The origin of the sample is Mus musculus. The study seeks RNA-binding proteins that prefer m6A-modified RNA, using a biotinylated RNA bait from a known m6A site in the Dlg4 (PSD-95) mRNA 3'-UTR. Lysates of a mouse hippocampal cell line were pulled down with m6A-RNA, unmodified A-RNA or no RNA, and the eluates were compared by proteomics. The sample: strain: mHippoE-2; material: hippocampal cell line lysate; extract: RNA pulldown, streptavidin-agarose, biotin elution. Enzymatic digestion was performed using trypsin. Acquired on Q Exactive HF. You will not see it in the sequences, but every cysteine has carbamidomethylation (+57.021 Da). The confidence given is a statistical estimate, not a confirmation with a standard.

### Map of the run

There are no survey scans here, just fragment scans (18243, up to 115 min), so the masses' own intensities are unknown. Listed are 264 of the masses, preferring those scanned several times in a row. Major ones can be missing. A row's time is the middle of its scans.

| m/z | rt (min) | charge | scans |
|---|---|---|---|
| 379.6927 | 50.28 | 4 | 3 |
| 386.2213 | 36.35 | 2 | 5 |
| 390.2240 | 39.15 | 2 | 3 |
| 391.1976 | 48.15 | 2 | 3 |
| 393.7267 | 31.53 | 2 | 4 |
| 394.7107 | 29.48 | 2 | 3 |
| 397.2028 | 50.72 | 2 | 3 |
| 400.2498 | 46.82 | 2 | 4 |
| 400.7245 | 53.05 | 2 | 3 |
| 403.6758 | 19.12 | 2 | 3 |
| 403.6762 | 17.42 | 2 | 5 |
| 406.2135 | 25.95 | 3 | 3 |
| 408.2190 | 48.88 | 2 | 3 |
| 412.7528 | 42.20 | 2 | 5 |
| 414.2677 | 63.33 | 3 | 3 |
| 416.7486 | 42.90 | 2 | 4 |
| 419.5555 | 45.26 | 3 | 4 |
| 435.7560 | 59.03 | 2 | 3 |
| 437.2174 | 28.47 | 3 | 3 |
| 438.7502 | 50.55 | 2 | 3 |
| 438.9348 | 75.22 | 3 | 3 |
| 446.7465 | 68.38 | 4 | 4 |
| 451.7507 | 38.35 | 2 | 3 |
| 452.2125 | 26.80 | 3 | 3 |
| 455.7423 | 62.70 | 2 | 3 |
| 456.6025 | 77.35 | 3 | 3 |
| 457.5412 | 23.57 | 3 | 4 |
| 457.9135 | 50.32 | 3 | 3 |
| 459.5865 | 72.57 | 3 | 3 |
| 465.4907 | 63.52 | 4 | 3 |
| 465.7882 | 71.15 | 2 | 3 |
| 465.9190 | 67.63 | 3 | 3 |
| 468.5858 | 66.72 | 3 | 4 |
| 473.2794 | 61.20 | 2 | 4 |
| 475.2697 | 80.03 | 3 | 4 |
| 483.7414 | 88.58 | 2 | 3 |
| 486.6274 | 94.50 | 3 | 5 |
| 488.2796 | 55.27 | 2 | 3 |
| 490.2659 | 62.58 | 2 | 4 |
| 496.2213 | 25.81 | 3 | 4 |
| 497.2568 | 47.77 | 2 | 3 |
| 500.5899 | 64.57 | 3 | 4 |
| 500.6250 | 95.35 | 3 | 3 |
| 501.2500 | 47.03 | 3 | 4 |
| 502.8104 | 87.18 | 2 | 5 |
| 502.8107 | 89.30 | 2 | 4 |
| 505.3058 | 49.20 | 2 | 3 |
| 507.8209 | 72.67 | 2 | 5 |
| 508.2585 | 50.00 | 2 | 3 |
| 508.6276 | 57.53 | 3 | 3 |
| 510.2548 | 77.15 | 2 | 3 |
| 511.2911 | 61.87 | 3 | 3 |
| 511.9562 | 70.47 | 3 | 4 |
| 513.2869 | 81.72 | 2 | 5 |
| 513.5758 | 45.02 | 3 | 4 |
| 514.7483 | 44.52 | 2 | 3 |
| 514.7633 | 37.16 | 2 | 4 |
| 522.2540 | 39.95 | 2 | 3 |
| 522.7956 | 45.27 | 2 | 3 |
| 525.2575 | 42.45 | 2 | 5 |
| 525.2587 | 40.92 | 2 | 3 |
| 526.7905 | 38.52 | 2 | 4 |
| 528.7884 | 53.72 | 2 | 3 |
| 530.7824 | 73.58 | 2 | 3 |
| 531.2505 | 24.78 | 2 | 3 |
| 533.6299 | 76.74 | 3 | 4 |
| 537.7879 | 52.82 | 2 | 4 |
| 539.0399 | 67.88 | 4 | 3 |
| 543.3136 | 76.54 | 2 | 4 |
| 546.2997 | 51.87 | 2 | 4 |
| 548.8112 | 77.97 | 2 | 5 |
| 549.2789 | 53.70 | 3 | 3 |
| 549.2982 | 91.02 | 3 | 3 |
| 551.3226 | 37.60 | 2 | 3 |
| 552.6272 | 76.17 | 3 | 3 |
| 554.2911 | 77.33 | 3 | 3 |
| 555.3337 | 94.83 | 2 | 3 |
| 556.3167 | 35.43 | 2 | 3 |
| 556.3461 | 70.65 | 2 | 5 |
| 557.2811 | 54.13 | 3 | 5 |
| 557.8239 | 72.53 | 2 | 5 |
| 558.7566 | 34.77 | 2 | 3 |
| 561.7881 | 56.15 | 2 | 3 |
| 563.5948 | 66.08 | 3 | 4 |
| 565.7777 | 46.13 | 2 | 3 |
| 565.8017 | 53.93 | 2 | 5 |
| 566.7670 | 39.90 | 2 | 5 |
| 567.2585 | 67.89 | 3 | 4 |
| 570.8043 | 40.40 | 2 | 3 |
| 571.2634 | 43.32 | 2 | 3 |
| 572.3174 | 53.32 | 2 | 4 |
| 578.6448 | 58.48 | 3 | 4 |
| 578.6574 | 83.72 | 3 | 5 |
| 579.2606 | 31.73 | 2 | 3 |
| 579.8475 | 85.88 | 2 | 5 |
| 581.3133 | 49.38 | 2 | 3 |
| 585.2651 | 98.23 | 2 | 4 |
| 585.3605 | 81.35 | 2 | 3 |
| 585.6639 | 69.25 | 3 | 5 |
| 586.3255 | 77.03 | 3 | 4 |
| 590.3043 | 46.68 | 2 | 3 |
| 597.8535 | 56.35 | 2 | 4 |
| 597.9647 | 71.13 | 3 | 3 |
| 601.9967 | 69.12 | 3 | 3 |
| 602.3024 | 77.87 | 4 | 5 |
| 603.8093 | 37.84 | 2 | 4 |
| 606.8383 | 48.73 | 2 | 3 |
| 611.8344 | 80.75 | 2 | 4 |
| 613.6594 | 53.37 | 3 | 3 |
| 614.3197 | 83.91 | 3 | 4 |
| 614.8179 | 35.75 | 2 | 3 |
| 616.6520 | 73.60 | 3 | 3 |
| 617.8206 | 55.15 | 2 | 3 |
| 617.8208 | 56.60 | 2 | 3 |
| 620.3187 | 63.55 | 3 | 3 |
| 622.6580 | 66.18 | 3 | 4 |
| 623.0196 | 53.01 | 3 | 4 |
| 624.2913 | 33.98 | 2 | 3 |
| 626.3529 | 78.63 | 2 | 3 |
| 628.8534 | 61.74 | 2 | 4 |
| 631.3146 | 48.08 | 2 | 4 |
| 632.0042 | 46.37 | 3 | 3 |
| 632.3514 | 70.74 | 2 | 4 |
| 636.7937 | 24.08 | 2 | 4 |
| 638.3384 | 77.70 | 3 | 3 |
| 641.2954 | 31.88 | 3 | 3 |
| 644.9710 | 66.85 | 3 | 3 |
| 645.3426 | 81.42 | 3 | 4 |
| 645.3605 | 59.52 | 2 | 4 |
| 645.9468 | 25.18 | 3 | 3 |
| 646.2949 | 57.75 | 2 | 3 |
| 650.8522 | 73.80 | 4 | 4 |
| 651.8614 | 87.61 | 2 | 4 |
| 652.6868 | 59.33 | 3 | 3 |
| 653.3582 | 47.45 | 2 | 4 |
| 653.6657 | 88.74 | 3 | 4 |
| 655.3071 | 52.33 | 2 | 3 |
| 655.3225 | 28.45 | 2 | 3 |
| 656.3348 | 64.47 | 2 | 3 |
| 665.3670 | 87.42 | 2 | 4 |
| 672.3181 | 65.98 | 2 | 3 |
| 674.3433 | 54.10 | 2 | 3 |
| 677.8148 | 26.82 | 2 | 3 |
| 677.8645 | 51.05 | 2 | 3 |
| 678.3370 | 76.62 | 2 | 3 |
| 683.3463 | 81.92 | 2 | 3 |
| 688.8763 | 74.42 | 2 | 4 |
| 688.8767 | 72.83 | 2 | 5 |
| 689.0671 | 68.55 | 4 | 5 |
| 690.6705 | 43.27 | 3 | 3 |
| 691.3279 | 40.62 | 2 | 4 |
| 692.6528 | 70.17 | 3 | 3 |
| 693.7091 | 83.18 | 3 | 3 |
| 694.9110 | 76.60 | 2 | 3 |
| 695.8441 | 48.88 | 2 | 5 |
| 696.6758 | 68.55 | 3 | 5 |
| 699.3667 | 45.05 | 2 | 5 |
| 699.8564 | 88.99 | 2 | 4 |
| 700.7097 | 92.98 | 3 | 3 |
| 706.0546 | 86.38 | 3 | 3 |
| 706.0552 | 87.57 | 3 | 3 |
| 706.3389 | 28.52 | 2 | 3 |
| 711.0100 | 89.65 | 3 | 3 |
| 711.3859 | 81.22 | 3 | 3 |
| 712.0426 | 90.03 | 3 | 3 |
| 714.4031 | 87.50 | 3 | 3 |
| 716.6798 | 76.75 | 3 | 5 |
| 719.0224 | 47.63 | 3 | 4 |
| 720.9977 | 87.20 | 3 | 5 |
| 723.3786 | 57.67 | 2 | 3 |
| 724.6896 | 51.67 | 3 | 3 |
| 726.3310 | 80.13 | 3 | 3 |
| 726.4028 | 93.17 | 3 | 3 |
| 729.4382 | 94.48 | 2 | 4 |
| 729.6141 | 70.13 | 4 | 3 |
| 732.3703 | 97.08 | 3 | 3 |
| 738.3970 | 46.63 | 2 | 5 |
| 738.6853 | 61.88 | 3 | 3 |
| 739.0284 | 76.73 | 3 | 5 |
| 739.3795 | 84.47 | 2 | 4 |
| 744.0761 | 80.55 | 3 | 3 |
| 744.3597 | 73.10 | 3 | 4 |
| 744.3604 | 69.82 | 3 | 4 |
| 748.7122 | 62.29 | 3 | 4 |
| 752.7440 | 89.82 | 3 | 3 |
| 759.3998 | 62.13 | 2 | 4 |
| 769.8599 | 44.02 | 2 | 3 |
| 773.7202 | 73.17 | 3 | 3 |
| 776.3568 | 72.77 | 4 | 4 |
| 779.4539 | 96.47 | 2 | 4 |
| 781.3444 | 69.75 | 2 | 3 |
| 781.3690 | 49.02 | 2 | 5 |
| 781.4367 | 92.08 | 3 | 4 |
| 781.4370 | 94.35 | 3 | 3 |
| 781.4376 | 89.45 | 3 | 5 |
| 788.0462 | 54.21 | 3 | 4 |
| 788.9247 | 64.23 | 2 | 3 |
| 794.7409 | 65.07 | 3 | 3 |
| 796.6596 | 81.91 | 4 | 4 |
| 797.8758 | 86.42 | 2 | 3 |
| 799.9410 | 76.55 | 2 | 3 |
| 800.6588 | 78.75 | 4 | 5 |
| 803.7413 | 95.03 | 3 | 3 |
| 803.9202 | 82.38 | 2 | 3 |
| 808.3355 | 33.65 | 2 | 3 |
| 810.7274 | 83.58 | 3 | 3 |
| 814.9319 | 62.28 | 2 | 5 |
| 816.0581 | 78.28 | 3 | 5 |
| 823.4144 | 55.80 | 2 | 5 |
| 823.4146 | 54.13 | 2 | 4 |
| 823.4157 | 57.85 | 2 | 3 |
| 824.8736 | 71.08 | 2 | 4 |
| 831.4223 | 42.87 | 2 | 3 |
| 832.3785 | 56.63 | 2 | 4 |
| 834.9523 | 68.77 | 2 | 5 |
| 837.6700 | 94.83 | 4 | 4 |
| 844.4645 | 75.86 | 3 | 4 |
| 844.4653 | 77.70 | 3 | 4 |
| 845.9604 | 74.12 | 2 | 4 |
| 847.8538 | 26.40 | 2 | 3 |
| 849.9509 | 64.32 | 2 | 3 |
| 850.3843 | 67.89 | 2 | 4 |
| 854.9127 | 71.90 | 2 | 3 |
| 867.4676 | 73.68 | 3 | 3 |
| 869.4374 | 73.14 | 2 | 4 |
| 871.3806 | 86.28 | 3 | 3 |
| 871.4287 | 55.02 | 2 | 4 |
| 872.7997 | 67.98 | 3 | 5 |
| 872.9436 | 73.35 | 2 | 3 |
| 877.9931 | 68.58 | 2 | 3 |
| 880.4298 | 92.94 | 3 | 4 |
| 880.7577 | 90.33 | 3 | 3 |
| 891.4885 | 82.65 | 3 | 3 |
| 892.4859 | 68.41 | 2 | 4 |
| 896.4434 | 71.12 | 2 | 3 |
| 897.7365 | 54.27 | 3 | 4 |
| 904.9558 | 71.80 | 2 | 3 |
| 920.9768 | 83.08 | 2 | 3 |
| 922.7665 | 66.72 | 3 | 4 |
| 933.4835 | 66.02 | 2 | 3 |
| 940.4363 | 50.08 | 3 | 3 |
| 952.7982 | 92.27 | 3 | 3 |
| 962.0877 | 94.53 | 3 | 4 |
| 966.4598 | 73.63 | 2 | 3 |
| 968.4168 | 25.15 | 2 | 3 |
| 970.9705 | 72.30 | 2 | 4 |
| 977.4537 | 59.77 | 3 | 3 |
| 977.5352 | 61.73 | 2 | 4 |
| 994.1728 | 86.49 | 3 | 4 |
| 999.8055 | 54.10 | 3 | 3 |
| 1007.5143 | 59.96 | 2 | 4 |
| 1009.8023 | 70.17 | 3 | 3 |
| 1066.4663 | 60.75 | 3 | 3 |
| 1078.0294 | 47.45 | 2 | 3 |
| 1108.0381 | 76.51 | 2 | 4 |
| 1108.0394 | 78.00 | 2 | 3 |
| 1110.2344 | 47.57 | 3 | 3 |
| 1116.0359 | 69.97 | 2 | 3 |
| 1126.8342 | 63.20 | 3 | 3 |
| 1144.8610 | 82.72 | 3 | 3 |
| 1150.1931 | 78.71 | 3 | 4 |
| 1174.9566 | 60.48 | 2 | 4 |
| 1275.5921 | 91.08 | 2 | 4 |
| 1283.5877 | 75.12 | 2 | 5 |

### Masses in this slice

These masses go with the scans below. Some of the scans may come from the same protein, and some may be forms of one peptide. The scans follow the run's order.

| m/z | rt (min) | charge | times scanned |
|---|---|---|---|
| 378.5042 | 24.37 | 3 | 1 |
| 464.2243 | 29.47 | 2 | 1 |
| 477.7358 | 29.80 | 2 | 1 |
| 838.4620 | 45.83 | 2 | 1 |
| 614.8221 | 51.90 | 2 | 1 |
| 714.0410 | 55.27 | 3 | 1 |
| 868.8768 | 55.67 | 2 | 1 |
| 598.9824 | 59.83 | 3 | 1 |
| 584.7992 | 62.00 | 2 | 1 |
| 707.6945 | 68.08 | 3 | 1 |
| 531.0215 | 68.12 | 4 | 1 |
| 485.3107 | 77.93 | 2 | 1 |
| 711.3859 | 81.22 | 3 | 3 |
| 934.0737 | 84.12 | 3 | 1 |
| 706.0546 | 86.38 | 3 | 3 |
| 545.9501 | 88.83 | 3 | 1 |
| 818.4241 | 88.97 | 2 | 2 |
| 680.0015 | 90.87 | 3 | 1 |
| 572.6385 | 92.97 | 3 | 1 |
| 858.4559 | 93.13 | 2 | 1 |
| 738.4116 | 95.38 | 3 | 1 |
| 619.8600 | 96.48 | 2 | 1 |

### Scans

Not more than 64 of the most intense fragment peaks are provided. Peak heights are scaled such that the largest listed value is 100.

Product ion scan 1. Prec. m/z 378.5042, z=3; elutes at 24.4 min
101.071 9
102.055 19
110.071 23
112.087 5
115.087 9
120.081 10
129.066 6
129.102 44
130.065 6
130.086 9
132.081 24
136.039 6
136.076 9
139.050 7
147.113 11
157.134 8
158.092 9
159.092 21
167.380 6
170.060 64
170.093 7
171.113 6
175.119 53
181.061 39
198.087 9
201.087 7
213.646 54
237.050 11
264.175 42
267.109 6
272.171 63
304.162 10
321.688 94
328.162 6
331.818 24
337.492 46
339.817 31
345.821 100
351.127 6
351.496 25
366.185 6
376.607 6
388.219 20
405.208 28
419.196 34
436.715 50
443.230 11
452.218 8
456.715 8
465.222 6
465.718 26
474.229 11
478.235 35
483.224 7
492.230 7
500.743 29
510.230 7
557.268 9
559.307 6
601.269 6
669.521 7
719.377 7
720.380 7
First choice: NM(ox)DDDRVPR - 0.99
Protein: Eukaryotic translation initiation factor 3 subunit A (Eif3a, P23116)
Fragment assignments:
y1: 175.119
y2: 272.171
y4++: 264.175
y5++: 321.688
y7++: 436.715
y8++: 510.230
y1-NH3: 158.092
y8-CH4SO++: 478.235
b2-CH4SO: 198.087
imm(R-NH3): 112.087

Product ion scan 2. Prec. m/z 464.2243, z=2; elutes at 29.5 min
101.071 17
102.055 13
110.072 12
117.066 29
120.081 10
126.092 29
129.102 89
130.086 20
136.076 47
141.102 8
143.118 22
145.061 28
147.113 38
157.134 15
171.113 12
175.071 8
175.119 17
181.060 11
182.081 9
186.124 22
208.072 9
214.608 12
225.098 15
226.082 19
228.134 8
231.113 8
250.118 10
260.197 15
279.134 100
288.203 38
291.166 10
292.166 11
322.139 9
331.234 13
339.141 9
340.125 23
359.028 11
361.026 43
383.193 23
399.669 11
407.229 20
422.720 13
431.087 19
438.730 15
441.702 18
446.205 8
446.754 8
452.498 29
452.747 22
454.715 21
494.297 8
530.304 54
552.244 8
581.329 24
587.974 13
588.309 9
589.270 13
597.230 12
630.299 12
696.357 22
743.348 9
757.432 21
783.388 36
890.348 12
First choice: unidentified

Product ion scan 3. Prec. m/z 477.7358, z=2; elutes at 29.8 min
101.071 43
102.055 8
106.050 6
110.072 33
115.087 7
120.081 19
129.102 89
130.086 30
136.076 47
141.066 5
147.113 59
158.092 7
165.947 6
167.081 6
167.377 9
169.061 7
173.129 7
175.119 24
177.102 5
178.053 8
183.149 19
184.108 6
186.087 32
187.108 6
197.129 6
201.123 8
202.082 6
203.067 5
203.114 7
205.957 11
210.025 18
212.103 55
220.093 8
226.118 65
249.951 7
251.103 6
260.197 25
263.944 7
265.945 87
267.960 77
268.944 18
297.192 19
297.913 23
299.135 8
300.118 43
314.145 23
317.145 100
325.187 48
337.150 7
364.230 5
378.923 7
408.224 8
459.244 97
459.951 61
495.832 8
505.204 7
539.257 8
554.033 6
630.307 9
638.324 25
First choice: ANQPQVPNS - 0.99
Protein: Endoribonuclease Dicer (Dicer1, Q8R418)
Fragment assignments:
y1: 106.050
y2: 220.093
y3: 317.145
b2: 186.087
b3: 314.145
b5: 539.257
b6: 638.324
y2-H2O: 202.082
y2-NH3: 203.067
y3-H2O: 299.135
y3-NH3: 300.118
b2-NH3: 169.061
a2: 158.092
imm(Q): 101.071

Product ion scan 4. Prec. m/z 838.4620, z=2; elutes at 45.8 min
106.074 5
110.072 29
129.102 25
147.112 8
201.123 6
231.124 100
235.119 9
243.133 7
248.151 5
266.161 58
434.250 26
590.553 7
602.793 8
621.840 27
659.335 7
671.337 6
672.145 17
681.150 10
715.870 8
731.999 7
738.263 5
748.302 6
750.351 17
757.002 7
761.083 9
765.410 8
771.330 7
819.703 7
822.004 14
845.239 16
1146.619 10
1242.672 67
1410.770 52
First choice: KHPAPPPSNYDILVK - 0.90
Protein: Exosome complex exonuclease RRP44 (Dis3, Q9CSH3)
Fragment assignments:
y1: 147.112
y11: 1242.672
y11++: 621.840
y13: 1410.770
b2: 266.161
b4: 434.250
b11++: 602.793
b12++: 659.335
b13++: 715.870
b14++: 765.410
y1-H2O: 129.102
b2-H2O: 248.151
int HP: 235.119
imm(H): 110.072

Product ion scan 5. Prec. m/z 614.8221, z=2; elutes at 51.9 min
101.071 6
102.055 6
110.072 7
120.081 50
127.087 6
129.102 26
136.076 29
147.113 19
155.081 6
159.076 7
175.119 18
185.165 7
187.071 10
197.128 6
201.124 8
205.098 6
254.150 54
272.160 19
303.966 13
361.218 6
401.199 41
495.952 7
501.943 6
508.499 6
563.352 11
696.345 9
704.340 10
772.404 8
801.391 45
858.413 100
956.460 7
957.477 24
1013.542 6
First choice: ASIVGPPMDSVR - 0.99
Protein: Endoribonuclease Dicer (Dicer1, Q8R418)
Fragment assignments:
y1: 175.119
y3: 361.218
y6: 704.340
y7: 801.391
y7++: 401.199
y8: 858.413
y9: 957.477
b2: 159.076
b3: 272.160
b3-H2O: 254.150
int GP-CO: 127.087
int GP: 155.081
int SI: 201.124

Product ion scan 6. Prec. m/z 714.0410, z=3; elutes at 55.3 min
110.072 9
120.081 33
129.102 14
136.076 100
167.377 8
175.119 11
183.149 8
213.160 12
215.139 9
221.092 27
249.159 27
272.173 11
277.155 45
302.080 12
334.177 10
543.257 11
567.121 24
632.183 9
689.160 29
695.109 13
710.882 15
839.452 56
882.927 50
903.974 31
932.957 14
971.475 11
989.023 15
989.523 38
First choice: YGLEGTVFFEEKDKPKPR - 0.90
Protein: Exosome complex exonuclease RRP44 (Dis3, Q9CSH3)
Fragment assignments:
y1: 175.119
y2: 272.173
y11++: 710.882
y14++: 839.452
y15++: 903.974
y17++: 989.023
b2: 221.092
b3: 334.177
imm(F): 120.081
imm(Y): 136.076

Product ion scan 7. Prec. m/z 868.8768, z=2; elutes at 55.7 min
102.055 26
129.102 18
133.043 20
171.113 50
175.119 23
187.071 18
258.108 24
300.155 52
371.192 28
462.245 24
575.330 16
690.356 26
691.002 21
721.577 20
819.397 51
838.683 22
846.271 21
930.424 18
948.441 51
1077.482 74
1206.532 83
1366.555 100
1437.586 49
First choice: LGEACEEEEDLTWR - 0.99
Protein: Endoribonuclease Dicer (Dicer1, Q8R418)
Fragment assignments:
y1: 175.119
y3: 462.245
y4: 575.330
y5: 690.356
y6: 819.397
y7: 948.441
y8: 1077.482
y9: 1206.532
y10: 1366.555
y11: 1437.586
b2: 171.113
b3: 300.155
b4: 371.192
y7-H2O: 930.424
int GE: 187.071
int GEA: 258.108
imm(E): 102.055
imm(C(cam)): 133.043

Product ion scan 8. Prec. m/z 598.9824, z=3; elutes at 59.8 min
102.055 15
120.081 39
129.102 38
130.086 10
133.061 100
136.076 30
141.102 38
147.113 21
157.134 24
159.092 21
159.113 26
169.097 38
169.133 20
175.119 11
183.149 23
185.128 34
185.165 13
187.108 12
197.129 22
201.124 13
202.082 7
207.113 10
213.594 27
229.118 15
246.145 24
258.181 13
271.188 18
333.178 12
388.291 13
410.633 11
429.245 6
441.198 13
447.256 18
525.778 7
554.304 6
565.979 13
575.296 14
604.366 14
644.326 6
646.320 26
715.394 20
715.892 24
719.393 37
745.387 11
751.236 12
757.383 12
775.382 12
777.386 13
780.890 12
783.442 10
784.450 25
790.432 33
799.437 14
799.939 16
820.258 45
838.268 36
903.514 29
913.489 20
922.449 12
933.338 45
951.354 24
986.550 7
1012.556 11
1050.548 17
First choice: APISNYVM(ox)LADTDKIK - 0.99
Protein: Endoribonuclease Dicer (Dicer1, Q8R418)
Fragment assignments:
y1: 147.113
y3: 388.291
y5: 604.366
y6: 719.393
y7: 790.432
y8: 903.514
y9: 1050.548
y9++: 525.778
y13++: 757.383
b2: 169.097
b6: 646.320
b7: 745.387
y1-H2O: 129.102
y1-NH3: 130.086
y9-CH4SO: 986.550
a2: 141.102
imm(Y): 136.076

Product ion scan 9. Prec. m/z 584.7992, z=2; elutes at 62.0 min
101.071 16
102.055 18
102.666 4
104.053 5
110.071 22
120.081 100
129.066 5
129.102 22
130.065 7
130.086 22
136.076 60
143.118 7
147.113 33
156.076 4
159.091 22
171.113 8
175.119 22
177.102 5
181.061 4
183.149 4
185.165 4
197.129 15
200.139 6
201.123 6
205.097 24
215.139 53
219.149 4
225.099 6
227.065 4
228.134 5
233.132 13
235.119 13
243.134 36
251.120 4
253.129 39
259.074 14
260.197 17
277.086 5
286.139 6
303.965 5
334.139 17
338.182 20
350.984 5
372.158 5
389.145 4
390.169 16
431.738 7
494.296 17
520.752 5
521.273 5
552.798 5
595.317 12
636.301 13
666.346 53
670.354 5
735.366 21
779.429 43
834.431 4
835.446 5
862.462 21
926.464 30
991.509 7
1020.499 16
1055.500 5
First choice: LEM(ox)LGDSFLK - 0.99
Protein: Endoribonuclease Dicer (Dicer1, Q8R418)
Fragment assignments:
y1: 147.113
y2: 260.197
y4: 494.296
y6: 666.346
y7: 779.429
y8: 926.464
y9: 1055.500
b2: 243.134
b3: 390.169
y1-H2O: 129.102
y1-NH3: 130.086
y8-CH4SO: 862.462
y9-CH4SO: 991.509
b3-H2O: 372.158
a2: 215.139
p-CH4SO++: 552.798
int LG-CO: 143.118
int LG: 171.113
int EM(ox)-H2O: 259.074
int EM(ox): 277.086
int LGD: 286.139
imm(E): 102.055
imm(M): 104.053
imm(F): 120.081

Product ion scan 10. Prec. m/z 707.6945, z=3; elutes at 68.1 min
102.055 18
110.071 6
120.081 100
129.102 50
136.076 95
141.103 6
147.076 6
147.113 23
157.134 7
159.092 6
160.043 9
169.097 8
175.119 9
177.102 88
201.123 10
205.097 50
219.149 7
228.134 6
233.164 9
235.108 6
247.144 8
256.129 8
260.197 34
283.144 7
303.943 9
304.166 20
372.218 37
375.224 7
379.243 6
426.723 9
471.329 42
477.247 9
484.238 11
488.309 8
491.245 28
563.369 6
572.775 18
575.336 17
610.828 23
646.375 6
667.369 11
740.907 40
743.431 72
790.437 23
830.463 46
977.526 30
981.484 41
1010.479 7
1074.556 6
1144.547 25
First choice: KIHALCEEYFSPASLDLK - 0.99
Protein: Endoribonuclease Dicer (Dicer1, Q8R418)
Fragment assignments:
y1: 147.113
y2: 260.197
y3: 375.224
y4: 488.309
y5: 575.336
y6: 646.375
y7: 743.431
y7++: 372.218
y8: 830.463
y9: 977.526
b3: 379.243
b5: 563.369
b7++: 426.723
b8: 981.484
b8++: 491.245
b9: 1144.547
b9++: 572.775
y1-H2O: 129.102
int PA-CO: 141.103
int PA: 169.097
int SL: 201.123
int FS: 235.108
int SPA: 256.129
int PASLD: 484.238
imm(E): 102.055
imm(H): 110.071
imm(F): 120.081
imm(Y): 136.076

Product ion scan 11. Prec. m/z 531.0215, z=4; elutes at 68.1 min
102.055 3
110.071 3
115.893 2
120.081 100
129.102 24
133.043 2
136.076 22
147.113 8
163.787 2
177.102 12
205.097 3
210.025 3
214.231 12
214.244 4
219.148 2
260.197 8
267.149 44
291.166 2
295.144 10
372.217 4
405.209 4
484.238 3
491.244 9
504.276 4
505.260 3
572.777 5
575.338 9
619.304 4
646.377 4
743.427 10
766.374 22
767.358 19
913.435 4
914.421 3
The same neutral mass as scan 10, at another charge and at about the same time. Shared peaks include that scan's b8++, b9++, y1, y2, y5, y6, y7 and y7++.
First choice: KIHALCEEYFSPASLDLK - 0.90
Protein: Endoribonuclease Dicer (Dicer1, Q8R418)
Fragment assignments:
y1: 147.113
y2: 260.197
y5: 575.338
y6: 646.377
y7: 743.427
y7++: 372.217
b8++: 491.244
b9++: 572.777
y1-H2O: 129.102
int PASLD: 484.238
imm(E): 102.055
imm(H): 110.071
imm(F): 120.081
imm(C(cam)): 133.043
imm(Y): 136.076

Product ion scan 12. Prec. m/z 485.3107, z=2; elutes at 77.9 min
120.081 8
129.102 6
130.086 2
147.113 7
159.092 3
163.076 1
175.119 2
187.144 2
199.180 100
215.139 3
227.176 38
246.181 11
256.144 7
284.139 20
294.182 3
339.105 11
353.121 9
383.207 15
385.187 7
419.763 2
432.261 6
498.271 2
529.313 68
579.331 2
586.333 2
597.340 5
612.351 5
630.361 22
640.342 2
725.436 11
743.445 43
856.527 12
First choice: LLLTPWVK - 0.99
Protein: Eukaryotic translation initiation factor 3 subunit A (Eif3a, P23116)
Fragment assignments:
y1: 147.113
y2: 246.181
y3: 432.261
y4: 529.313
y5: 630.361
y6: 743.445
y7: 856.527
b2: 227.176
y1-H2O: 129.102
y1-NH3: 130.086
y5-H2O: 612.351
y6-H2O: 725.436
y7-H2O++: 419.763
a2: 199.180
int LT-CO: 187.144
int LT: 215.139
int PW-CO: 256.144
int PW: 284.139
int PWV: 383.207
int TPW: 385.187
int LTPW: 498.271
imm(W): 159.092

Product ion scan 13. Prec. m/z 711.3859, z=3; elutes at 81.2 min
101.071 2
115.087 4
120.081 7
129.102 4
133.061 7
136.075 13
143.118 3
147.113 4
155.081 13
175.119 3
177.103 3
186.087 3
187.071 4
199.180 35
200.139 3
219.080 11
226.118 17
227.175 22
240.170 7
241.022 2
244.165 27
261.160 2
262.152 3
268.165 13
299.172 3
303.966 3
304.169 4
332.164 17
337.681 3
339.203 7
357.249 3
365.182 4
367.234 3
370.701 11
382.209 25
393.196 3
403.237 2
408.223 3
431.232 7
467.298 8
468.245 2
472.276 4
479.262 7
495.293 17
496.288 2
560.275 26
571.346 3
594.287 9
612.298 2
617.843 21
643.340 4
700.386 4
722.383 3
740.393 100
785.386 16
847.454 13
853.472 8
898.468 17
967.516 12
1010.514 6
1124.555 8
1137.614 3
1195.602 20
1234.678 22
First choice: M(ox)ALVEPQIPGINIPPNVADK - 0.99
Protein: Exosome complex exonuclease RRP44 (Dis3, Q9CSH3)
Fragment assignments:
y1: 147.113
y6: 643.340
y7: 740.393
y7++: 370.701
y8: 853.472
y9: 967.516
y12: 1234.678
y12++: 617.843
b2: 219.080
b3: 332.164
b4: 431.232
b5: 560.275
b7: 785.386
b8: 898.468
y1-H2O: 129.102
y7-H2O: 722.383
b2-CH4SO: 155.081
b3-CH4SO: 268.165
b4-CH4SO: 367.234
a3: 304.169
a4: 403.237
int AD: 187.071
int PQ: 226.118
int PQI: 339.203
int PGIN: 382.209
int PPNV: 408.223
int EPQI: 468.245
int PPNVA: 479.262
int PGINI: 495.293
int PPNVAD: 594.287
imm(Q): 101.071

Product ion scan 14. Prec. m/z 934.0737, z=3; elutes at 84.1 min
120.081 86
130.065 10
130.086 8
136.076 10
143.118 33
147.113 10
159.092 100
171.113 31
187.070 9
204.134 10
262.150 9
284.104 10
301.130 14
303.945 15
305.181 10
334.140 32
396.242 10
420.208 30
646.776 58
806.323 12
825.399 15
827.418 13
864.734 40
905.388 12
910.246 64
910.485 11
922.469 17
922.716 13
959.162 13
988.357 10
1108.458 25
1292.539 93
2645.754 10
First choice: AVEEDDFVVGFWNPSEENCGVDTGK - 0.90
Protein: Endoribonuclease Dicer (Dicer1, Q8R418)
Fragment assignments:
y1: 147.113
y2: 204.134
y3: 305.181
y4: 420.208
y10: 1108.458
y12: 1292.539
y12++: 646.776
b2: 171.113
b7: 806.323
b8: 905.388
y1-NH3: 130.086
a2: 143.118
int WN: 301.130
imm(F): 120.081
imm(W): 159.092

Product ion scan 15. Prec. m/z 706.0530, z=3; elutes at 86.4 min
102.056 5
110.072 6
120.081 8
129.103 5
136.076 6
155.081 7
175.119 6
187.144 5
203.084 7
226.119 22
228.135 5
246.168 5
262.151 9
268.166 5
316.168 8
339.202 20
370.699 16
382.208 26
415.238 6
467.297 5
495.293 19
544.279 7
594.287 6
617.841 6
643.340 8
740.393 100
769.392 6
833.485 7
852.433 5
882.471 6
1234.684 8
Against scan 13, the neutral mass is about 16.00 Da lighter. The peaks in common include that scan's y6, y7, y7++, y12 and y12++. Shifted by that mass: that scan's b2 to 203.084, b3 to 316.168, b4 to 415.238, b5 to 544.279, b7 to 769.392.
First choice: MALVEPQIPGINIPPNVADK - 0.90
Protein: Exosome complex exonuclease RRP44 (Dis3, Q9CSH3)
Fragment assignments:
y6: 643.340
y7: 740.393
y7++: 370.699
y12: 1234.684
y12++: 617.841
b2: 203.084
b3: 316.168
b4: 415.238
b5: 544.279
b7: 769.392
b8: 882.471
y1-H2O: 129.103
int PG: 155.081
int PQ: 226.119
int IN: 228.135
int IPG: 268.166
int PQI: 339.202
int PGIN: 382.208
int PGINI: 495.293
int PPNVAD: 594.287
imm(E): 102.056

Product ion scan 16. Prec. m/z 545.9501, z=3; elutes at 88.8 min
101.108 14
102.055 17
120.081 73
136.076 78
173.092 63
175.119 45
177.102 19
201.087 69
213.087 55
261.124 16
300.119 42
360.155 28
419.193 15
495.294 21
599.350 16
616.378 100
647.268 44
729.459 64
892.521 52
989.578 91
First choice: AESPDFPYLNTLLR - 0.90
Protein: Exosome complex exonuclease RRP44 (Dis3, Q9CSH3)
Fragment assignments:
y1: 175.119
y5: 616.378
y6: 729.459
y7: 892.521
y8: 989.578
y8++: 495.294
b2: 201.087
b6: 647.268
y5-NH3: 599.350
a2: 173.092
int PD: 213.087
int PY: 261.124
int SPD: 300.119
int PDF: 360.155
imm(E): 102.055
imm(F): 120.081
imm(Y): 136.076

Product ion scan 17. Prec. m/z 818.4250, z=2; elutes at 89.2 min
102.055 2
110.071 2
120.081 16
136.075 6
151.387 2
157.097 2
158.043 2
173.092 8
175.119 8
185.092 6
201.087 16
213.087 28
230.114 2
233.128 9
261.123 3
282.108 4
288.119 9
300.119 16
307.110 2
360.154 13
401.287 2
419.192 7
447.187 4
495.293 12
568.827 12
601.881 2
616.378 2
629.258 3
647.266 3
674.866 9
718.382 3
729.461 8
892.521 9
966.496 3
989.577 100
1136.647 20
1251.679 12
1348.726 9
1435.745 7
Same neutral mass as scan 16, at another charge and at about the same time. Recurring here: that scan's b2, b6, y1, y5, y6, y7, y8 and y8++.
First choice: AESPDFPYLNTLLR - 0.99
Protein: Exosome complex exonuclease RRP44 (Dis3, Q9CSH3)
Fragment assignments:
y1: 175.119
y3: 401.287
y5: 616.378
y6: 729.461
y7: 892.521
y8: 989.577
y8++: 495.293
y9: 1136.647
y9++: 568.827
y10: 1251.679
y11: 1348.726
y11++: 674.866
y12: 1435.745
y12++: 718.382
b2: 201.087
b3: 288.119
b6: 647.266
b6-H2O: 629.258
a2: 173.092
int SP-CO: 157.097
int SP: 185.092
int PD: 213.087
int PY-CO: 233.128
int PY: 261.123
int SPD-H2O: 282.108
int SPD: 300.119
int PDF: 360.154
int SPDF: 447.187
imm(E): 102.055
imm(F): 120.081
imm(Y): 136.075

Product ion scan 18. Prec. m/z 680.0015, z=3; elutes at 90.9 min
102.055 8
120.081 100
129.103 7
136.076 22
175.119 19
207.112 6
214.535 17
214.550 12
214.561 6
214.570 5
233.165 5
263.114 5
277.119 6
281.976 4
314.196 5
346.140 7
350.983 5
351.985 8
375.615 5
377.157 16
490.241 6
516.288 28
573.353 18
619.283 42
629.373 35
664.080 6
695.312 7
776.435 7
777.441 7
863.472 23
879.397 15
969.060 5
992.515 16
First choice: unknown

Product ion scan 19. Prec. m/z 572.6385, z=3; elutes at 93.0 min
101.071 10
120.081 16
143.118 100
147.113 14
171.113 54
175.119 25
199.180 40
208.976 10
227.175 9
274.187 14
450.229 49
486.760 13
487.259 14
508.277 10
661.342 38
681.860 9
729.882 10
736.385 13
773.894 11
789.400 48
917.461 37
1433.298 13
First choice: AVSPELFHVIDDFVK - 0.90
Protein: Endoribonuclease Dicer (Dicer1, Q8R418)
Fragment assignments:
y1: 147.113
y4: 508.277
y6: 736.385
y8++: 486.760
y12++: 729.882
b2: 171.113
a2: 143.118
imm(F): 120.081
y8++ iso1: 487.259

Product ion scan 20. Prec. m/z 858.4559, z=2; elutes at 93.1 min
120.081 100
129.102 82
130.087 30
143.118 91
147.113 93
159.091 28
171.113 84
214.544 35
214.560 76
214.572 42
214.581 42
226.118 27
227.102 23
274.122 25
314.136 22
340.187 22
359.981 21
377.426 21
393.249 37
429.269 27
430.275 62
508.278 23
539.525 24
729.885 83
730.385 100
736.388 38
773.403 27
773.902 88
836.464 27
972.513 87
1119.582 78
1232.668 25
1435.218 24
The same neutral mass as scan 19, in a different charge state and at about the same time. Shared peaks include scan 19's b2, y1, y4, y6 and y12++.
First choice: AVSPELFHVIDDFVK - 0.99
Protein: Endoribonuclease Dicer (Dicer1, Q8R418)
Fragment assignments:
y1: 147.113
y3: 393.249
y4: 508.278
y6: 736.388
y8: 972.513
y9: 1119.582
y10: 1232.668
y12++: 729.885
y13++: 773.403
b2: 171.113
y1-H2O: 129.102
y1-NH3: 130.087
a2: 143.118
int PE: 227.102
int SPE: 314.136
int PEL: 340.187
imm(F): 120.081
y12++ iso1: 730.385

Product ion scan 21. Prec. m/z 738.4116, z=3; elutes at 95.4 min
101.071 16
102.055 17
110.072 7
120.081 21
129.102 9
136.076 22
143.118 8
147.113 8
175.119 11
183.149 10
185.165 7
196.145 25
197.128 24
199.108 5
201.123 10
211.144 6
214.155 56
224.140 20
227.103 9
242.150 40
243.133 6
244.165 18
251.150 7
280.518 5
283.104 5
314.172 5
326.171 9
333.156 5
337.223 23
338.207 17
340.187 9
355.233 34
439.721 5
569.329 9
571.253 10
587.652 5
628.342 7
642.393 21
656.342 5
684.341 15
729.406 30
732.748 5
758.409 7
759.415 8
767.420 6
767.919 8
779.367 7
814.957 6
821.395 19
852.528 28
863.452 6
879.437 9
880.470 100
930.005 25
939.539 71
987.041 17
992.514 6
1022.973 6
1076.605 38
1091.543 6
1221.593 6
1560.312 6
First choice: QILVPELCAIHPIPASLWR - 0.90
Protein: Endoribonuclease Dicer (Dicer1, Q8R418)
Fragment assignments:
y1: 175.119
y6: 729.406
y8: 939.539
y9: 1076.605
y13++: 767.420
y15++: 880.470
y16++: 930.005
b2: 242.150
b3: 355.233
y13-H2O++: 758.409
b2-H2O: 224.140
b3-H2O: 337.223
b3-NH3: 338.207
a1: 101.071
a2: 214.155
p-NH3+++: 732.748
int PI-CO: 183.149
int VP: 197.128
int PE-CO: 199.108
int SL: 201.123
int PI: 211.144
int PE: 227.103
int EL: 243.133
int IH: 251.150
int VPE: 326.171
int PEL: 340.187
int PELCA: 571.253
int PELCAI: 684.341
imm(E): 102.055
imm(H): 110.072
y13++ iso1: 767.919

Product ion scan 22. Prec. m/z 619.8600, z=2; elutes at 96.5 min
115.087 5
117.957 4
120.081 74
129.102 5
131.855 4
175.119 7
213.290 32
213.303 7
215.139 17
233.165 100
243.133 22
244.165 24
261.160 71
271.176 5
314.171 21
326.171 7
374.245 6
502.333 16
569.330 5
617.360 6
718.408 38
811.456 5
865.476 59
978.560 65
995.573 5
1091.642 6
First choice: FLLFTDTLLR - 0.99
Protein: Endoribonuclease Dicer (Dicer1, Q8R418)
Fragment assignments:
y1: 175.119
y4: 502.333
y5: 617.360
y6: 718.408
y7: 865.476
y8: 978.560
y9: 1091.642
b2: 261.160
b3: 374.245
y2-NH3: 271.176
a2: 233.165
int TL: 215.139
imm(F): 120.081

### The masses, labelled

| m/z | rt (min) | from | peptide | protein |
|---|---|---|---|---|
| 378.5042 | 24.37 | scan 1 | NM(ox)DDDRVPR | Eif3a |
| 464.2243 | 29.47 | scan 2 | unlabelled | - |
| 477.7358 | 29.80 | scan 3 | ANQPQVPNS | Dicer1 |
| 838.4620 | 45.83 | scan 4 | KHPAPPPSNYDILVK | Dis3 |
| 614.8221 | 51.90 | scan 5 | ASIVGPPMDSVR | Dicer1 |
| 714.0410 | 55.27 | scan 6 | YGLEGTVFFEEKDKPKPR | Dis3 |
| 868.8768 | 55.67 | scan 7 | LGEACEEEEDLTWR | Dicer1 |
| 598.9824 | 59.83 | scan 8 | APISNYVM(ox)LADTDKIK | Dicer1 |
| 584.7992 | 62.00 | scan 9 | LEM(ox)LGDSFLK | Dicer1 |
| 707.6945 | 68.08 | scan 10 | KIHALCEEYFSPASLDLK | Dicer1 |
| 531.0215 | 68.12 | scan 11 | KIHALCEEYFSPASLDLK | Dicer1 |
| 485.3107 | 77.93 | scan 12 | LLLTPWVK | Eif3a |
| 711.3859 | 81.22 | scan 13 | M(ox)ALVEPQIPGINIPPNVADK | Dis3 |
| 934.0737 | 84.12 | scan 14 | AVEEDDFVVGFWNPSEENCGVDTGK | Dicer1 |
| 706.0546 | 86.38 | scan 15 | MALVEPQIPGINIPPNVADK | Dis3 |
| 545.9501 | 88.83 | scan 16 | AESPDFPYLNTLLR | Dis3 |
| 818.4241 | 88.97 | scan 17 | AESPDFPYLNTLLR | Dis3 |
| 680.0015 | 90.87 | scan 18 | unlabelled | - |
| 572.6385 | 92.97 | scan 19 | AVSPELFHVIDDFVK | Dicer1 |
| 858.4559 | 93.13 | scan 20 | AVSPELFHVIDDFVK | Dicer1 |
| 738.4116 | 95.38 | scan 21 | QILVPELCAIHPIPASLWR | Dicer1 |
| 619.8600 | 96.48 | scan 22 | FLLFTDTLLR | Dicer1 |

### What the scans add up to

- Scans 1 and 12: 2 peptides of Eukaryotic translation initiation factor 3 subunit A (Eif3a, P23116). These scans cover residues 144-151 and 1112-1120 of its 1344 residues.
- Scans 3, 5, 7, 8, 9, 10, 11, 14, 19, 20, 21 and 22: 10 peptides of Endoribonuclease Dicer (Dicer1, Q8R418). These scans cover residues 344-371, 555-570, 677-688, 1031-1049, 1315-1324, 1413-1426, 1513-1537, 1754-1768 and 1908-1916 of its 1916 residues.
- Scans 4, 6, 13, 15, 16 and 17: 4 peptides of Exosome complex exonuclease RRP44 (Dis3, Q9CSH3). These scans cover residues 690-704, 728-741, 867-884 and 925-944 of its 958 residues.